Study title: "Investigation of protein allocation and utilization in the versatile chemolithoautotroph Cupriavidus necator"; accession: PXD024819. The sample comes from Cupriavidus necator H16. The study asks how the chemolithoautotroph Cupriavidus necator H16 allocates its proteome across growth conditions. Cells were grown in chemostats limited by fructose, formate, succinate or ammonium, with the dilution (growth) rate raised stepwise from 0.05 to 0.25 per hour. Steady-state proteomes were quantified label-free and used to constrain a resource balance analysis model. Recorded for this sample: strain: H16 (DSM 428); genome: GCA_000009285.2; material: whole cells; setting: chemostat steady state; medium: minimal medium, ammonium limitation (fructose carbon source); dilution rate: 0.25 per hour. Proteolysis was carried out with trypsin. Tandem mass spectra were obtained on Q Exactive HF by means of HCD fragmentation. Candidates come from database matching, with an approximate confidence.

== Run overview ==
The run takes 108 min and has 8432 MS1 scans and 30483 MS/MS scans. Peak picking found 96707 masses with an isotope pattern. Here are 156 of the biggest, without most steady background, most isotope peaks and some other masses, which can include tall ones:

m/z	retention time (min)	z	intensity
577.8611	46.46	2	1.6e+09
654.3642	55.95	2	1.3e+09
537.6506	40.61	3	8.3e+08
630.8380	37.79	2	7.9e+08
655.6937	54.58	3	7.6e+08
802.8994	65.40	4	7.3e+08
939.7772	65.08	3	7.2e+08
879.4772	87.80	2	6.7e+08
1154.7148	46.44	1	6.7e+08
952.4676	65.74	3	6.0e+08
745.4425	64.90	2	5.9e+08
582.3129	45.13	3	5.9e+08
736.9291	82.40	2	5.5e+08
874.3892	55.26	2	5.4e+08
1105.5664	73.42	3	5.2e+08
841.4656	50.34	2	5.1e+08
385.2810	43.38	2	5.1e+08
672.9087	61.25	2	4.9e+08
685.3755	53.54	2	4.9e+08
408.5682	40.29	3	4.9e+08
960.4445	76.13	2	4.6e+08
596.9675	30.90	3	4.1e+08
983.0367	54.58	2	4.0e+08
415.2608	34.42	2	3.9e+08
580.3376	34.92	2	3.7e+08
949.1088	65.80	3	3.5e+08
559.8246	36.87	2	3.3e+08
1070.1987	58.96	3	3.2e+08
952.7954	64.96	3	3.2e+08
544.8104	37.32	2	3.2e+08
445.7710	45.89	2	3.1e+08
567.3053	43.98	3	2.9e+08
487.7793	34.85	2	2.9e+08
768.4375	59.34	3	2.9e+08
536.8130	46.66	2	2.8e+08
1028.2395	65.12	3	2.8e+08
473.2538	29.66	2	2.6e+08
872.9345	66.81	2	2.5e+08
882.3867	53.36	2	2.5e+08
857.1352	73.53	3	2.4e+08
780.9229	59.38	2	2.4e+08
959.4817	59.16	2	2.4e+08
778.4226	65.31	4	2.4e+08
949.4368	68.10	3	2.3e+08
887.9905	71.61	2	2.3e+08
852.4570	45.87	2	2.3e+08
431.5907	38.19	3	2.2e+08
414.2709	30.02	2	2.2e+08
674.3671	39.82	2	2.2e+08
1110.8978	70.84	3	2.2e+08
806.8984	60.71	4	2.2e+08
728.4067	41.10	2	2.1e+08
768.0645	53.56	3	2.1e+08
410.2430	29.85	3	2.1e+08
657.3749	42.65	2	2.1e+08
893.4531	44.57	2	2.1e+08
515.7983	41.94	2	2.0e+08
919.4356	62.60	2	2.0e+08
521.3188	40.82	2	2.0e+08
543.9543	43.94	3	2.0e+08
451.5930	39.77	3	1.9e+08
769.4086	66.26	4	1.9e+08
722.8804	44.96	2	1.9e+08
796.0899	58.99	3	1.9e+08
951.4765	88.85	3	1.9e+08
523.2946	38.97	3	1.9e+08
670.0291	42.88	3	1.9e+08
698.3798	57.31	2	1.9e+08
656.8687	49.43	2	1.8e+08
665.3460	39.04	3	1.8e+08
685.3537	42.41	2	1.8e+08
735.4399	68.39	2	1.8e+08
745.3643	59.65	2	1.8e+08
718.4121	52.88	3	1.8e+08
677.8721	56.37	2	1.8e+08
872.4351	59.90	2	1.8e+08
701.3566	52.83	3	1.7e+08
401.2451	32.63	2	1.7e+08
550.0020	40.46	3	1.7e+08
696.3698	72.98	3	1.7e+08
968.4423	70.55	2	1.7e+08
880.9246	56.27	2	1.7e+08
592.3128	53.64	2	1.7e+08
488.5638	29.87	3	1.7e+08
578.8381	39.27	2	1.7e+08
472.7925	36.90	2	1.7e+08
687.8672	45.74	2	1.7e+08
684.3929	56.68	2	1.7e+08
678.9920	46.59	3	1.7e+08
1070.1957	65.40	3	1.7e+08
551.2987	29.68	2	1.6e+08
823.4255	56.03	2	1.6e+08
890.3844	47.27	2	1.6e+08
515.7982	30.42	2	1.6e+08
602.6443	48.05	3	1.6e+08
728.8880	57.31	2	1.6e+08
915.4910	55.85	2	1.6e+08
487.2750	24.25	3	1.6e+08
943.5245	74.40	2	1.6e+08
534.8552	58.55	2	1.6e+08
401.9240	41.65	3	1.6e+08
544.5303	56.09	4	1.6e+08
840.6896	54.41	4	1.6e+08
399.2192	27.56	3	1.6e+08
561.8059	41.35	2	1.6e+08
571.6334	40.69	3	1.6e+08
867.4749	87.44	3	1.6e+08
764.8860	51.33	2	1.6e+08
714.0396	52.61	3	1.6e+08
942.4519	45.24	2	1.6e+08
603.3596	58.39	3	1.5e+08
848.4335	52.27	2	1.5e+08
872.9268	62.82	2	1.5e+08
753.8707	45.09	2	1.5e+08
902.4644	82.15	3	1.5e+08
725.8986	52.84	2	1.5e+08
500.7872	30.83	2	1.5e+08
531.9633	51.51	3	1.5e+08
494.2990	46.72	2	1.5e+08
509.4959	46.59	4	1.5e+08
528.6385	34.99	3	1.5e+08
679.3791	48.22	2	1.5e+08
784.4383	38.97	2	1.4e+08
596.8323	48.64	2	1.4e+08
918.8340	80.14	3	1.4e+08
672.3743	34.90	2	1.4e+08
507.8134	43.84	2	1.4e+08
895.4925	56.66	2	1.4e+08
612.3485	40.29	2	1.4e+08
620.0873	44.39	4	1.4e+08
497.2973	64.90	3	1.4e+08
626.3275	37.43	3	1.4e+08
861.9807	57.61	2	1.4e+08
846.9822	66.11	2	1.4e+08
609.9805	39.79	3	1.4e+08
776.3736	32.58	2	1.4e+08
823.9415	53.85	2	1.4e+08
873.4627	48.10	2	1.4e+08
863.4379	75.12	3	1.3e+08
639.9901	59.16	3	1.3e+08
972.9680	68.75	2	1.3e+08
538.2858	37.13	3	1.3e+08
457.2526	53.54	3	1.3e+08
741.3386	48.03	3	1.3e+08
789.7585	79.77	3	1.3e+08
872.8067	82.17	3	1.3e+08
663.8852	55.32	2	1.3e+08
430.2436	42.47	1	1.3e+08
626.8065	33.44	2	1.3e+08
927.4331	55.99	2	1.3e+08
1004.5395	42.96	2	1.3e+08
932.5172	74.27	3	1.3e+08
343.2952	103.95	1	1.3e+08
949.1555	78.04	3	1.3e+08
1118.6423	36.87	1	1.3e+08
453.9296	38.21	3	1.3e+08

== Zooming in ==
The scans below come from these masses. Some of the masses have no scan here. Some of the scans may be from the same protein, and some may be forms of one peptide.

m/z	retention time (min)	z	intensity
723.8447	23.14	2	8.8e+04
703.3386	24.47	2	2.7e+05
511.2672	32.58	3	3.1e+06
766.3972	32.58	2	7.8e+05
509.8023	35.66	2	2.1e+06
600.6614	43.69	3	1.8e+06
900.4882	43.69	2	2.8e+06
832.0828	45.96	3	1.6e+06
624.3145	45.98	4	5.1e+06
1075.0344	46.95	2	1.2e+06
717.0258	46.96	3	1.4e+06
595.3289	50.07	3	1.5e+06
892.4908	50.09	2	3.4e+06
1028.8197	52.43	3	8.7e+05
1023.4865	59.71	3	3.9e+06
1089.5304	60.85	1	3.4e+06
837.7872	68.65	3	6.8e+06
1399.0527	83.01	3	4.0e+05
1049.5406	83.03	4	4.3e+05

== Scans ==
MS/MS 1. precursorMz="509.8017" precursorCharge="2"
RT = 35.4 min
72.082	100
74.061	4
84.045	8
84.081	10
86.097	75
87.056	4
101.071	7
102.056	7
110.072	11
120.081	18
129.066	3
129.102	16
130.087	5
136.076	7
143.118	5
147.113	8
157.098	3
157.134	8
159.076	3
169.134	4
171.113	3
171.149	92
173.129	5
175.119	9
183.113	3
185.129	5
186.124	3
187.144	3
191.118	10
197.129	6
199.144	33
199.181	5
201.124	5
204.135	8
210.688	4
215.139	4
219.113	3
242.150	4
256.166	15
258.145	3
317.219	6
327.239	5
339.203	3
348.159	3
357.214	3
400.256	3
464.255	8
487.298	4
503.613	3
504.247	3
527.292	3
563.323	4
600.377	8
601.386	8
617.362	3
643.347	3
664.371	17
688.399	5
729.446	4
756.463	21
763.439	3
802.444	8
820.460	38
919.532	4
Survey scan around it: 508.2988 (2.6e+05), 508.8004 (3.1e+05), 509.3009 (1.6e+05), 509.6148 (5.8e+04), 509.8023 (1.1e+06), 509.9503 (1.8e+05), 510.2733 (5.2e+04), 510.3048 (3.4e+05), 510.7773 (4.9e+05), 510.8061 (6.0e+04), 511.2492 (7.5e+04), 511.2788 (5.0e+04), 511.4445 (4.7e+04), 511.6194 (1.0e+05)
Rank 1: VVGVTVM[Oxidation]IGK, probability 99%
Fragment ions: 72.082 is imm V | 171.149 is a2 | 86.097 is imm L/I | 820.460 is y8 | 199.144 is b2 | 756.463 is y8-CH4SO | 664.371 is y6 | 129.102 is y1-H2O | 256.166 is b3 | 84.081 is imm K-NH3 | 802.444 is y8-H2O | 204.135 is y2 | 147.113 is y1 | 464.255 is y4 | 600.377 is y6-CH4SO | 317.219 is y3 | 173.129 is int. VT-CO | 130.087 is y1-NH3 | 143.118 is int. IG-CO | 201.124 is int. VT | 74.061 is imm T | 563.323 is y5 | 919.532 is y9 | 157.098 is int. VG | 400.256 is y4-CH4SO | 186.124 is y2-H2O | 348.159 is int. TVM[Oxidation] | 183.113 is int. VT-H2O | 171.113 is int. IG | 763.439 is y7 | 258.145 is int. GVT | 357.214 is int. VGVT

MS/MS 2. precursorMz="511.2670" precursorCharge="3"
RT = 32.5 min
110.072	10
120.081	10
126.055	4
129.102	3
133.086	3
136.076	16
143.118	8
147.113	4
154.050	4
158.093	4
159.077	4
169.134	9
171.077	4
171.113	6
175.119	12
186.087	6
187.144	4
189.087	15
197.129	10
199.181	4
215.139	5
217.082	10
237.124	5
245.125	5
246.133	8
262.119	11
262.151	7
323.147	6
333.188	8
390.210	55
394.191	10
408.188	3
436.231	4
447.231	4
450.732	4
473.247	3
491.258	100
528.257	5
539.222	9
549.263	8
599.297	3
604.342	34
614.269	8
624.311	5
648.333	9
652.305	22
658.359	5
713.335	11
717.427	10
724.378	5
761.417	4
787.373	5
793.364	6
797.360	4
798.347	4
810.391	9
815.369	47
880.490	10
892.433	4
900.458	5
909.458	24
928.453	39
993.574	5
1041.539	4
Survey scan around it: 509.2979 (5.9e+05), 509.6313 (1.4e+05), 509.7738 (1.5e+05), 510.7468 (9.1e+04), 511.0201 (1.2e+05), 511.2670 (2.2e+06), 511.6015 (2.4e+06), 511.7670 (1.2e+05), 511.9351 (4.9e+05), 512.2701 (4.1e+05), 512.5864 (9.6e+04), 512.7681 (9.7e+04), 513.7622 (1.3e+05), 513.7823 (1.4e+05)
Rank 1: SEANHLYIITGASR, probability 99%
Fragment ions: 491.258 is y5 | 390.210 is y4 | 815.369 is b7 | 928.453 is b8 | 604.342 is y6 | 652.305 is b6 | 136.076 is imm Y | 189.087 is a2 | 175.119 is y1 | 197.129 is int. IT-H2O | 217.082 is b2 | 880.490 is y8 | 110.072 is imm H | 717.427 is y7 | 539.222 is b5 | 333.188 is y3 | 246.133 is y5^2 | 262.151 is y2 | 323.147 is int. ANH | 186.087 is int. AN | 245.125 is y2-NH3 | 624.311 is a6 | 215.139 is int. IT | 528.257 is int. NHLY | 787.373 is a7 | 658.359 is y12^2 | 993.574 is y9 | 900.458 is a8 | 187.144 is int. IT-CO | 436.231 is int. ANHL | 159.077 is int. TG | 797.360 is b7-H2O | 158.093 is y1-NH3 | 798.347 is b7-NH3 | 1041.539 is b9 | 473.247 is y5-H2O | 408.188 is b7^2

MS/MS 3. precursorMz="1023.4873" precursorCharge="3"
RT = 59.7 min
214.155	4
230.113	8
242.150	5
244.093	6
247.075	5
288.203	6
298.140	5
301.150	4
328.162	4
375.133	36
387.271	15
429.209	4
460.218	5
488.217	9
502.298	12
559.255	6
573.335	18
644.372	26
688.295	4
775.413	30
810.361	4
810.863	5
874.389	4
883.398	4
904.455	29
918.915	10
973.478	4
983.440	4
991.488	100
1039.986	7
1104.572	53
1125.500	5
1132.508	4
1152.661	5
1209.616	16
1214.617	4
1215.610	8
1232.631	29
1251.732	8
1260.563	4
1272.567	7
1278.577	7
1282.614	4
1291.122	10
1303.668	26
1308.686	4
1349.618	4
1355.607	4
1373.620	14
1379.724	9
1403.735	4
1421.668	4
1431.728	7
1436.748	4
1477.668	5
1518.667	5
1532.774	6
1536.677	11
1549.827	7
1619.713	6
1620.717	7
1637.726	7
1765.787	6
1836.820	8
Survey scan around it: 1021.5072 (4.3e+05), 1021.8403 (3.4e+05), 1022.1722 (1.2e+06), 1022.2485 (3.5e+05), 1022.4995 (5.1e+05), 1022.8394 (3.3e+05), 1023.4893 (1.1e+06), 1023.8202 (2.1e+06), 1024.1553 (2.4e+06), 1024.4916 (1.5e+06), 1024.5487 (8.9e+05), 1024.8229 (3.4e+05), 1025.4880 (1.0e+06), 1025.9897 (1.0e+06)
Rank 1: MDQIAEQTAHFTYTQAQLSEMAADVLR, probability 99%
Fragment ions: 991.488 is y9 | 1104.572 is y10 | 375.133 is b3 | 775.413 is y7 | 1232.631 is y11 | 904.455 is y8 | 1303.668 is y12 | 644.372 is y6 | 573.335 is y5 | 387.271 is y3 | 1373.620 is b12 | 502.298 is y4 | 1536.677 is b13 | 918.915 is b16^2 | 1291.122 is y23^2 | 488.217 is b4 | 1215.610 is y11-NH3 | 230.113 is int. QT | 1836.820 is b16 | 1620.717 is b14-H2O+i | 1272.567 is b11 | 1637.726 is b14 | 1431.728 is y13 | 288.203 is y2 | 1532.774 is y14 | 1765.787 is b15 | 244.093 is int. DQ | 559.255 is b5 | 1619.713 is b14-H2O | 1518.667 is b13-H2O | 247.075 is b2 | 242.150 is int. QI | 1125.500 is b10 | 810.863 is b14-H2O^2+i | 883.398 is b15^2 | 1282.614 is y23-NH3^2 | 429.209 is int. TQAQ | 874.389 is b15-H2O^2 | 810.361 is b14-H2O^2 | 688.295 is b6 | 214.155 is int. QI-CO | 328.162 is int. QAQ | 301.150 is int. QTA | 1355.607 is b12-H2O | 973.478 is y9-H2O | 1214.617 is y11-H2O

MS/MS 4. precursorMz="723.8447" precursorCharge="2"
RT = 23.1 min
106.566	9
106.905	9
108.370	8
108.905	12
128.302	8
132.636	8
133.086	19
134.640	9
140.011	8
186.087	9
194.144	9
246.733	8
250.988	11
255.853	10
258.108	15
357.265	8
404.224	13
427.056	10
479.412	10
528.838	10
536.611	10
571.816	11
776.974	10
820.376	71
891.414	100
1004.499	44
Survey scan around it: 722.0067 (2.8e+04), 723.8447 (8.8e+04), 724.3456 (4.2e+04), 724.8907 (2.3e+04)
Rank 1: ANEQLASAEETAGR, probability 90%
Fragment ions: 891.414 is y9 | 820.376 is y8 | 1004.499 is y10 | 258.108 is int. EQ | 404.224 is y4 | 186.087 is b2

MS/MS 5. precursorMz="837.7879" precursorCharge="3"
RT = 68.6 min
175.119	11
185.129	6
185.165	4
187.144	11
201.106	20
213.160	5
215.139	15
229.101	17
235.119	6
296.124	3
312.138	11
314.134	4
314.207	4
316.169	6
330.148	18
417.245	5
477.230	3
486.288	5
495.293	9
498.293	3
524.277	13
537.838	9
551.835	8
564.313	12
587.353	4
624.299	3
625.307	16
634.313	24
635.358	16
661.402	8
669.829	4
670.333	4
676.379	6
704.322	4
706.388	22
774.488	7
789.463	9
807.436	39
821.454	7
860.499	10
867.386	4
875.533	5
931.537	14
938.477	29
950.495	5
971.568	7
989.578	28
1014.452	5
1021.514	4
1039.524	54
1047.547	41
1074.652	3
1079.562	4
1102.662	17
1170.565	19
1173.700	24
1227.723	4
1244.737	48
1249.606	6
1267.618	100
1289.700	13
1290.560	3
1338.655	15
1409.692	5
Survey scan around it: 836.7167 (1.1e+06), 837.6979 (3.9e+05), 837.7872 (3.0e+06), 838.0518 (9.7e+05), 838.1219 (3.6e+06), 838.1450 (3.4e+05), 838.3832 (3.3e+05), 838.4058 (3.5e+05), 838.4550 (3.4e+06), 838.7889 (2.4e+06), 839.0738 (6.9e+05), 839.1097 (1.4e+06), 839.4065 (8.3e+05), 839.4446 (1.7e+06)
Rank 1: TLVPHLLTNLAAPMTMTAAFLER, probability 99%
Fragment ions: 1267.618 is y11 | 1039.524 is y9 | 1244.737 is b12 | 807.436 is y7 | 938.477 is y8 | 989.578 is b9 | 1173.700 is b11 | 634.313 is y11^2 | 706.388 is y6 | 201.106 is int. PM-CO | 1170.565 is y10 | 330.148 is int. PMT | 229.101 is int. PM | 1102.662 is b10 | 635.358 is y5 | 625.307 is y11-H2O^2 | 215.139 is b2 | 1338.655 is y12 | 564.313 is y4 | 175.119 is y1 | 312.138 is int. PMT-H2O | 187.144 is a2 | 495.293 is b9^2 | 551.835 is b10^2 | 661.402 is b6 | 774.488 is b7 | 971.568 is b9-H2O | 676.379 is int. PHLLTN | 235.119 is int. PH | 1249.606 is y11-H2O | 185.129 is int. LA | 875.533 is b8 | 417.245 is y3 | 486.288 is b9-H2O^2 | 1409.692 is y13 | 213.160 is int. LV | 185.165 is int. LV-CO | 314.207 is b3 | 670.333 is y12^2+i | 1021.514 is y9-H2O | 669.829 is y12^2 | 587.353 is b11^2

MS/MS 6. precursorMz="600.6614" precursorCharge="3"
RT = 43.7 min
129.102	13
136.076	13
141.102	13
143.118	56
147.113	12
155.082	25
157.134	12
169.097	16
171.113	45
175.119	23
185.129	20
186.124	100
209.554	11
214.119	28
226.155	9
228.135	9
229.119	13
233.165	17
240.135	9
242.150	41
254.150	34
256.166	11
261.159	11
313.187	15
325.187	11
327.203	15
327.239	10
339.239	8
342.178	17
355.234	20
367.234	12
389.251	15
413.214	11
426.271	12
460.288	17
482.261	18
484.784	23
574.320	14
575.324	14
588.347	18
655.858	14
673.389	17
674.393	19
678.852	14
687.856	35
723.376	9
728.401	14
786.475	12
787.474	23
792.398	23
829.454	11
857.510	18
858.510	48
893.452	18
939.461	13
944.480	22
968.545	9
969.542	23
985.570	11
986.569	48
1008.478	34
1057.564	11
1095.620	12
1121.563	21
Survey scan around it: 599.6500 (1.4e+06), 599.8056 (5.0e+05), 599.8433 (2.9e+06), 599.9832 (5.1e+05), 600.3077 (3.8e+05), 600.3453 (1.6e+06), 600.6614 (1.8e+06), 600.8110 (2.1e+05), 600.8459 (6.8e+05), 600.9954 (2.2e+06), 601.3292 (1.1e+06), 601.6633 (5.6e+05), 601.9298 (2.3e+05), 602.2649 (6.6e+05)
Rank 1: AVALAPGVIDTGM[Oxidation]QATIR, probability 99%
Fragment ions: 186.124 is y3-H2O^2 | 143.118 is a2 | 171.113 is b2 | 242.150 is b3 | 687.856 is y13^2 | 1008.478 is y9 | 254.150 is int. PGV | 175.119 is y1 | 792.398 is y7 | 944.480 is y9-CH4SO | 1121.563 is y10 | 355.234 is b4 | 588.347 is y5 | 482.261 is int. PGVID | 893.452 is y8 | 460.288 is y4 | 389.251 is y3 | 728.401 is y7-CH4SO | 655.858 is y13-CH4SO^2 | 678.852 is y13-H2O^2 | 426.271 is b5 | 367.234 is int. PGVI | 1057.564 is y10-CH4SO | 256.166 is int. ALA | 325.187 is int. APGV | 829.454 is y8-CH4SO | 327.239 is a4 | 723.376 is y14^2
Another precursor seems to contribute: NVQALVENLAK (2+, m/z 599.84): 147.113 is y1 | 214.119 is b2 | 342.178 is b3 | 413.214 is b4 | 574.320 is y5 | 673.389 is y6 | 786.475 is y7 | 857.510 is y8 | 985.570 is y9

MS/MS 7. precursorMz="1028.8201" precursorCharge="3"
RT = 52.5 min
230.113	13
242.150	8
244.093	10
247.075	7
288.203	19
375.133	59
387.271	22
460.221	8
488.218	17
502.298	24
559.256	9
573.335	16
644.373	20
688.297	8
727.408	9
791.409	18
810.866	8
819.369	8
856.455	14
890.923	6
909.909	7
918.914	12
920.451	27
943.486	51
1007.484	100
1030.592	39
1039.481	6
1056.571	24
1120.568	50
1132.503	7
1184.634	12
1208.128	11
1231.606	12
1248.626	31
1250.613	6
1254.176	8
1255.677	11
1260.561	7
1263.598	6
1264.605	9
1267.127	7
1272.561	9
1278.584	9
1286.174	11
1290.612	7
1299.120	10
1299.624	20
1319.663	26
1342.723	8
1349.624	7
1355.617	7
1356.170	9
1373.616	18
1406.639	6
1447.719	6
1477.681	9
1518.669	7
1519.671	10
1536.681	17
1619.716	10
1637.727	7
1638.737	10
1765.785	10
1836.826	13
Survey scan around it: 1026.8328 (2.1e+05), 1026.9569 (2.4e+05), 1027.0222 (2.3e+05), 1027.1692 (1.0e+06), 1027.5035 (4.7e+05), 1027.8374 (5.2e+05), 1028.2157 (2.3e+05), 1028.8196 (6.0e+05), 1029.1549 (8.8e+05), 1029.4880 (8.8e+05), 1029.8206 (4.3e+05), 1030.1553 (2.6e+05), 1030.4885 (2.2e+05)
Compared with scan 3, this peptide measures about 16.00 Da heavier. Recurring here: that scan's b15, b16, b16^2, y2, y3, y4, y5 and y6. Moved by the same mass: that scan's y7 to 791.409, y8 to 920.451, y9 to 1007.484, y10 to 1120.568, y11 to 1248.626.
Rank 1: MDQIAEQTAHFTYTQAQLSEM[Oxidation]AADVLR, probability 99%
Fragment ions: 1007.484 is y9 | 375.133 is b3 | 943.486 is y9-CH4SO | 1120.568 is y10 | 1248.626 is y11 | 920.451 is y8 | 1319.663 is y12 | 1056.571 is y10-CH4SO | 502.298 is y4 | 387.271 is y3 | 644.373 is y6 | 1299.624 is y23^2+i | 288.203 is y2 | 791.409 is y7 | 1373.616 is b12 | 488.218 is b4 | 1536.681 is b13 | 573.335 is y5 | 856.455 is y8-CH4SO | 230.113 is int. QT | 1836.826 is b16 | 1231.606 is y11-NH3 | 918.914 is b16^2 | 1184.634 is y11-CH4SO | 1299.120 is y23^2 | 1619.716 is b14-H2O | 1638.737 is b14+i | 1765.785 is b15 | 1519.671 is b13-H2O+i | 244.093 is int. DQ | 1272.561 is b11 | 727.408 is y7-CH4SO | 559.256 is b5 | 242.150 is int. QI | 460.221 is a4 | 688.297 is b6 | 819.369 is b14^2 | 1637.727 is b14 | 247.075 is b2 | 909.909 is b16-H2O^2 | 1290.612 is y23-NH3^2 | 1355.617 is b12-H2O | 1267.127 is y23-CH4SO^2 | 1518.669 is b13-H2O | 1039.481 is b18^2 | 1447.719 is y13 | 1263.598 is y22^2

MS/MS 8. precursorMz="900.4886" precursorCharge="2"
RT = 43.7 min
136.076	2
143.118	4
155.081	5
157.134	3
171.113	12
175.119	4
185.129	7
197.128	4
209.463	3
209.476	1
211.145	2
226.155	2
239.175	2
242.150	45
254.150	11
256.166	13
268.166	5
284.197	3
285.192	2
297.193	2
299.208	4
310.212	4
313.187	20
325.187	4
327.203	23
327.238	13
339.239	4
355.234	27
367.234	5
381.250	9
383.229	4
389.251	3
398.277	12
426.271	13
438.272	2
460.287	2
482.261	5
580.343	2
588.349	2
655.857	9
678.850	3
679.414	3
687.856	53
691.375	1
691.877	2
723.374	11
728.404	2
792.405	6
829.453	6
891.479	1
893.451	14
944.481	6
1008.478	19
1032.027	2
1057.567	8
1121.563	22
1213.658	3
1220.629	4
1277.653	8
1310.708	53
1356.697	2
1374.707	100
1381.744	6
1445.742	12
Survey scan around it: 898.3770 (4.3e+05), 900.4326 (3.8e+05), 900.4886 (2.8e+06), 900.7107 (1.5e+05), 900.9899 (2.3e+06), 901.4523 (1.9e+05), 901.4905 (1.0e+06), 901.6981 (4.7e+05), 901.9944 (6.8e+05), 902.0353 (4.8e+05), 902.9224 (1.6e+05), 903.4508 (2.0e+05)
The same neutral mass as scan 6, at another charge and at about the same time. The peaks in common include scan 6's y4, y5, y7, y8, y9, y10, y13^2 and y14^2.
Rank 1: AVALAPGVIDTGM[Oxidation]QATIR, probability 99%
Fragment ions: 1374.707 is y13 | 687.856 is y13^2 | 1310.708 is y13-CH4SO | 242.150 is b3 | 355.234 is b4 | 1121.563 is y10 | 1008.478 is y9 | 893.451 is y8 | 426.271 is b5 | 327.238 is a4 | 256.166 is int. ALA | 171.113 is b2 | 1445.742 is y14 | 398.277 is a5 | 723.374 is y14^2 | 254.150 is int. PGV | 655.857 is y13-CH4SO^2 | 1057.567 is y10-CH4SO | 1277.653 is y12 | 185.129 is int. AL | 1381.744 is y14-CH4SO | 944.481 is y9-CH4SO | 829.453 is y8-CH4SO | 792.405 is y7 | 482.261 is int. PGVID | 155.081 is int. PG | 367.234 is int. PGVI | 175.119 is y1 | 143.118 is a2 | 1220.629 is y11 | 325.187 is int. APGV | 1213.658 is y12-CH4SO | 678.850 is y13-H2O^2 | 284.197 is int. VAL | 389.251 is y3 | 157.134 is int. AL-CO | 679.414 is b8 | 1356.697 is y13-H2O | 691.877 is y14-CH4SO^2+i | 580.343 is b7 | 460.287 is y4 | 588.349 is y5 | 728.404 is y7-CH4SO | 891.479 is parent-H2O^2 | 691.375 is y14-CH4SO^2

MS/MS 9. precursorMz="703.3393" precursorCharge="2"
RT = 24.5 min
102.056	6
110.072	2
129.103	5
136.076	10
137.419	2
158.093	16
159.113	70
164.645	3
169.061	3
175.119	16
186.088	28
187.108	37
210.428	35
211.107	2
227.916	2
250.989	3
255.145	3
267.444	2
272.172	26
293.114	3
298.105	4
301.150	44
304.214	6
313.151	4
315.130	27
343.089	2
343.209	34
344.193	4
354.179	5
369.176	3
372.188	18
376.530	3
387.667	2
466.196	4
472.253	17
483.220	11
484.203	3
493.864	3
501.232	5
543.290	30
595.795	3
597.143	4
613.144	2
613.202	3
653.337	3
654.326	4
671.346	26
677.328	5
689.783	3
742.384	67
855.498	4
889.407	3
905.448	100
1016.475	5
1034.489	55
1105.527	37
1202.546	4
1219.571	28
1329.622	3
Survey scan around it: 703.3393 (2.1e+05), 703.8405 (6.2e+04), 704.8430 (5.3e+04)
Rank 1: SVNAEYAQAEAPR, probability 99%
Fragment ions: 905.448 is y8 | 159.113 is a2 | 742.384 is y7 | 1034.489 is y9 | 301.150 is b3 | 1105.527 is y10 | 187.108 is b2 | 343.209 is y3 | 543.290 is y5 | 1219.571 is y11 | 186.088 is int. NA | 315.130 is int. NAE | 671.346 is y6 | 272.172 is y2 | 372.188 is b4 | 472.253 is y4 | 175.119 is y1 | 158.093 is y1-NH3 | 483.220 is b5-H2O | 136.076 is imm Y | 102.056 is imm E | 1016.475 is y9-H2O | 354.179 is b4-H2O | 501.232 is b5 | 344.193 is a4 | 654.326 is y6-NH3 | 1202.546 is y11-NH3 | 293.114 is int. EY | 369.176 is int. AEAP | 484.203 is b5-NH3 | 255.145 is y2-NH3 | 653.337 is y6-H2O

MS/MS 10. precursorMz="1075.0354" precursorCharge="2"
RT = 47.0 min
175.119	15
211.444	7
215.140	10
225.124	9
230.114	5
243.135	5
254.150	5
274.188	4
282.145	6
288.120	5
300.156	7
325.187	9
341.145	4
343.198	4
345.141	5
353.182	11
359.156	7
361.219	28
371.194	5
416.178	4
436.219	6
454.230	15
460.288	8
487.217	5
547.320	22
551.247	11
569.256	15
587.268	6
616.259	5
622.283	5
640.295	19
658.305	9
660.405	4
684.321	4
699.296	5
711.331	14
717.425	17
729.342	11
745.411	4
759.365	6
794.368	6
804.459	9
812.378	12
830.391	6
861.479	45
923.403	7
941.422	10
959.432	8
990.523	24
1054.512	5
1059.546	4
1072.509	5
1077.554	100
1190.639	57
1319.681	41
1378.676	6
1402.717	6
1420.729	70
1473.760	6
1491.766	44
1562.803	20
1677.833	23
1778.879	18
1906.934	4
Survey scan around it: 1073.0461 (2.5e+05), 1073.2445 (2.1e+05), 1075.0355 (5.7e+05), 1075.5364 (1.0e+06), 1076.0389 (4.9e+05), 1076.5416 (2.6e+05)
Rank 1: ELGATDAATEISEGSGLSVSVR, probability 99%
Fragment ions: 1077.554 is y11 | 1420.729 is y14 | 1190.639 is y12 | 861.479 is y9 | 1491.766 is y15 | 1319.681 is y13 | 361.219 is y3 | 990.523 is y10 | 1677.833 is y17 | 547.320 is y5 | 1562.803 is y16 | 640.295 is b7-H2O | 1778.879 is y18 | 717.425 is y7 | 569.256 is b6-H2O | 175.119 is y1 | 454.230 is b5-H2O | 711.331 is b8-H2O | 812.378 is b9-H2O | 353.182 is b4-H2O | 729.342 is b8 | 941.422 is b10-H2O | 215.140 is a2 | 658.305 is b7 | 804.459 is y8 | 225.124 is b2-H2O | 959.432 is b10 | 460.288 is y4 | 300.156 is b3 | 359.156 is int. ATDA | 587.268 is b6 | 282.145 is b3-H2O | 1473.760 is y15-H2O | 1402.717 is y14-H2O | 830.391 is b9 | 1072.509 is b11 | 288.120 is int. ATD | 1054.512 is b11-H2O | 230.114 is int. GAT | 345.141 is int. GATD | 371.194 is b4 | 243.135 is b2 | 1059.546 is y11-H2O | 274.188 is y2 | 660.405 is y6 | 343.198 is a4 | 1906.934 is y20

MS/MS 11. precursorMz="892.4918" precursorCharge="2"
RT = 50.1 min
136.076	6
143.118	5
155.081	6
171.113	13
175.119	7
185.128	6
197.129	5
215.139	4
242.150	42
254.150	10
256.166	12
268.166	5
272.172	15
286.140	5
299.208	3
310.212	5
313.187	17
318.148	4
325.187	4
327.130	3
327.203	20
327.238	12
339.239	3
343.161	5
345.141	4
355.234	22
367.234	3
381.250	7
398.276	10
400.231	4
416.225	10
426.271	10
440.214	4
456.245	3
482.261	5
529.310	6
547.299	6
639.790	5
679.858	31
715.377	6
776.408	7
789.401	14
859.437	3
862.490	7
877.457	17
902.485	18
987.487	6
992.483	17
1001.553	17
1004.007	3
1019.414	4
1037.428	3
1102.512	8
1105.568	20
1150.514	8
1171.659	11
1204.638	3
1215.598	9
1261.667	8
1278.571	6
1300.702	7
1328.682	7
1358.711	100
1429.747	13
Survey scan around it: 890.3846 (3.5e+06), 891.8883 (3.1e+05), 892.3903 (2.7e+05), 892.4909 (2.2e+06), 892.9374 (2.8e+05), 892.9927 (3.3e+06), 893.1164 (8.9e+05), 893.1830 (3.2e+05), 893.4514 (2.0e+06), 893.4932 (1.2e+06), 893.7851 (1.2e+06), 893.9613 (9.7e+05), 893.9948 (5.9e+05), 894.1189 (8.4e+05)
Against scan 6, the neutral mass is about 15.99 Da lighter. Shared peaks include that scan's b2, b3, b4, b5 and y1. Shifted by that mass, divided by the ion's charge: scan 6's y7 to 776.408, y8 to 877.457, y9 to 992.483, y10 to 1105.568, y13^2 to 679.858.
Rank 1: AVALAPGVIDTGMQATIR, probability 99%
Fragment ions: 1358.711 is y13 | 242.150 is b3 | 679.858 is y13^2 | 355.234 is b4 | 1105.568 is y10 | 992.483 is y9 | 877.457 is y8 | 171.113 is b2 | 1429.747 is y14 | 327.238 is a4 | 256.166 is int. ALA | 254.150 is int. PGV | 398.276 is a5 | 426.271 is b5 | 1261.667 is y12 | 175.119 is y1 | 776.408 is y7 | 185.128 is int. AL | 715.377 is y14^2 | 155.081 is int. PG | 143.118 is a2 | 197.129 is int. TI-H2O | 482.261 is int. PGVID | 215.139 is int. TI | 325.187 is int. APGV | 1204.638 is y11 | 367.234 is int. PGVI

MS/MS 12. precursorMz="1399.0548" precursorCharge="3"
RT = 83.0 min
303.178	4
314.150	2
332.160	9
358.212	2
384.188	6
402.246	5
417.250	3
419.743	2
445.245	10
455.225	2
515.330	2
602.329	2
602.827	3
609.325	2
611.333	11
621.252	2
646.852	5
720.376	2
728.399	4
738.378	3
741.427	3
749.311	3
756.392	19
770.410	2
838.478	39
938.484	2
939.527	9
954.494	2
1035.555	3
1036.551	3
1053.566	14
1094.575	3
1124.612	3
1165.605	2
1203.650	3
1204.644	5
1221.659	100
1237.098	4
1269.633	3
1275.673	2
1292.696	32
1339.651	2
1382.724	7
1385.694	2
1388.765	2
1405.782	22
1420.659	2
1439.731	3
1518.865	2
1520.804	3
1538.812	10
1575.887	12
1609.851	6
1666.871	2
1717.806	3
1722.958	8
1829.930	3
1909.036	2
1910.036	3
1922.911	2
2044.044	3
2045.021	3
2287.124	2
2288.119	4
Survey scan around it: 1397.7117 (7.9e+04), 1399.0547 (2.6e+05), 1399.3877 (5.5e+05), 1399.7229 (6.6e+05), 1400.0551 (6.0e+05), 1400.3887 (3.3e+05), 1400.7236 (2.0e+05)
Rank 1: SPFLPDVPTVSELGVAGYDVDQWFGILAPANTPPEIVQR, probability 99%
Fragment ions: 1221.659 is y11 | 838.478 is y7 | 1292.696 is y12 | 1405.782 is y13 | 756.392 is b7 | 1053.566 is b10 | 1575.887 is y15 | 611.333 is y11^2 | 445.245 is b4 | 1538.812 is b15 | 332.160 is b3 | 939.527 is y8 | 1722.958 is y16 | 1382.724 is b13 | 1609.851 is b16 | 384.188 is int. PANT | 402.246 is y3 | 1204.644 is y11-NH3 | 646.852 is y12^2 | 303.178 is y2 | 2288.119 is b22+i | 728.399 is a7 | 1439.731 is b14 | 1829.930 is b18 | 738.378 is b7-H2O | 1269.633 is b12 | 741.427 is y6 | 417.250 is a4 | 1520.804 is b15-H2O | 1203.650 is y11-H2O | 1124.612 is y10 | 1910.036 is y17+i | 2044.044 is b20 | 1036.551 is y9-NH3 | 1035.555 is b10-H2O | 609.325 is int. PDVPTV | 1518.865 is y14 | 515.330 is y4 | 1275.673 is y12-NH3 | 2287.124 is b22 | 1666.871 is b17 | 1388.765 is y13-NH3 | 1909.036 is y17 | 954.494 is b9 | 419.743 is y7^2 | 602.329 is y11-H2O^2 | 314.150 is b3-H2O | 358.212 is int. PFL

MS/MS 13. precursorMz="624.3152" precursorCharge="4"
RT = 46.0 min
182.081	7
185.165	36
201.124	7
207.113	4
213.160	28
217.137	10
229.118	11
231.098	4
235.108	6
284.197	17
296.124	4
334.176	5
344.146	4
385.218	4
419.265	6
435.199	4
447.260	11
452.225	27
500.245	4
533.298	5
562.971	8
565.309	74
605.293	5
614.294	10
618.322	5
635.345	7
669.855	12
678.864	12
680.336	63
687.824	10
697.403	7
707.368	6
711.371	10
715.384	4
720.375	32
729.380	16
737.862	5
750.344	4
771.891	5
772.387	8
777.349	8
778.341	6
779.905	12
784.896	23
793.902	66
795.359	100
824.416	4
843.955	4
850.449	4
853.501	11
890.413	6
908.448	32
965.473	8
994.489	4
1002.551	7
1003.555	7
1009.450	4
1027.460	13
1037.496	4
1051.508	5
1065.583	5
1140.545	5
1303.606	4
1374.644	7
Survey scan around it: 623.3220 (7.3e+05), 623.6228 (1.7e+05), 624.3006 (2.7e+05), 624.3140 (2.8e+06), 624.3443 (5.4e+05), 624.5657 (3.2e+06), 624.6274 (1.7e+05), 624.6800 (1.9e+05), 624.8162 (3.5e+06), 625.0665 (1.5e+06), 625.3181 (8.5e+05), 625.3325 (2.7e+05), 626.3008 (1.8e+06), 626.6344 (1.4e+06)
Rank 1: IVAYLHRPDFGSTELDDLRNY, probability 99%
Fragment ions: 795.359 is y6 | 565.309 is y4 | 793.902 is b14^2 | 680.336 is y5 | 185.165 is a2 | 720.375 is b13-H2O^2 | 908.448 is y7 | 213.160 is b2 | 452.225 is y3 | 784.896 is b14-H2O^2 | 284.197 is b3 | 729.380 is b13^2 | 678.864 is b12^2 | 669.855 is b12-H2O^2 | 447.260 is b4 | 229.118 is int. LD | 853.501 is b7 | 777.349 is y6-H2O | 965.473 is b17^2 | 201.124 is int. LD-CO | 697.403 is b6 | 635.345 is b11^2 | 182.081 is y1 | 419.265 is a4 | 778.341 is y6-NH3 | 235.108 is int. AY | 890.413 is y15-H2O^2 | 1065.583 is b9 | 334.176 is int. VAY | 533.298 is b9^2 | 1037.496 is y8 | 231.098 is int. TE | 296.124 is y2 | 500.245 is int. DDLR | 385.218 is int. DLR | 435.199 is y3-NH3 | 344.146 is int. LDD | 850.449 is b15^2 | 207.113 is int. AY-CO

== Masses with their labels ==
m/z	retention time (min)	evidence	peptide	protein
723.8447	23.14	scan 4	ANEQLASAEETAGR	Dehydrogenase, related to short-chain alcohol dehydrogenases (Q0KCG2)
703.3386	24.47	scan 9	SVNAEYAQAEAPR	Dehydrogenase, related to short-chain alcohol dehydrogenases (Q0KCG2)
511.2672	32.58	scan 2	SEANHLYIITGASR	Dehydrogenase, related to short-chain alcohol dehydrogenases (Q0KCG2)
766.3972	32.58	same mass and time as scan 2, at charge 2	SEANHLYIITGASR	Dehydrogenase, related to short-chain alcohol dehydrogenases (Q0KCG2)
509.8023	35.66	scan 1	VVGVTVM[Oxidation]IGK	pmbA
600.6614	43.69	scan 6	AVALAPGVIDTGM[Oxidation]QATIR	Dehydrogenase, related to short-chain alcohol dehydrogenases (Q0KCG2)
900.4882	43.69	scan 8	AVALAPGVIDTGM[Oxidation]QATIR	Dehydrogenase, related to short-chain alcohol dehydrogenases (Q0KCG2)
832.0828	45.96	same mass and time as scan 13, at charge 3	IVAYLHRPDFGSTELDDLRNY	Dehydrogenase, related to short-chain alcohol dehydrogenases (Q0KCG2)
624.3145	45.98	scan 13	IVAYLHRPDFGSTELDDLRNY	Dehydrogenase, related to short-chain alcohol dehydrogenases (Q0KCG2)
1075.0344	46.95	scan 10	ELGATDAATEISEGSGLSVSVR	pmbA
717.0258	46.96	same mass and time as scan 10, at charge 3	ELGATDAATEISEGSGLSVSVR	pmbA
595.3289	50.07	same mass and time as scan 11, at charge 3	AVALAPGVIDTGMQATIR	Dehydrogenase, related to short-chain alcohol dehydrogenases (Q0KCG2)
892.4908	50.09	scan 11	AVALAPGVIDTGMQATIR	Dehydrogenase, related to short-chain alcohol dehydrogenases (Q0KCG2)
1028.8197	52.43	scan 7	MDQIAEQTAHFTYTQAQLSEM[Oxidation]AADVLR	pmbA
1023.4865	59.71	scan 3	MDQIAEQTAHFTYTQAQLSEMAADVLR	pmbA
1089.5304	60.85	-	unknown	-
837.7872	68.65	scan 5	TLVPHLLTNLAAPMTMTAAFLER	Dehydrogenase, related to short-chain alcohol dehydrogenases (Q0KCG2)
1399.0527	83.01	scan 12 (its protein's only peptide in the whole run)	SPFLPDVPTVSELGVAGYDVDQWFGILAPANTPPEIVQR	Probable extra-cytoplasmic solute receptor (Q0K3S0) (rests on one peptide)
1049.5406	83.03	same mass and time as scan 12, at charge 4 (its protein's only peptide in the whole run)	SPFLPDVPTVSELGVAGYDVDQWFGILAPANTPPEIVQR	Probable extra-cytoplasmic solute receptor (Q0K3S0) (rests on one peptide)

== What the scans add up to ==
- Scans 1, 3, 7 and 10: 3 peptides of Metalloprotease PmbA (pmbA, Q0K887). These scans cover residues 1-27, 31-52 and 66-75 of its 455 residues.
- Scans 2, 4, 5, 6, 8, 9, 11 and 13: 6 peptides of Dehydrogenase, related to short-chain alcohol dehydrogenases (H16_A1168, Q0KCG2). These scans cover residues 2-15, 107-129, 170-182, 186-203 and 218-252 of its 252 residues.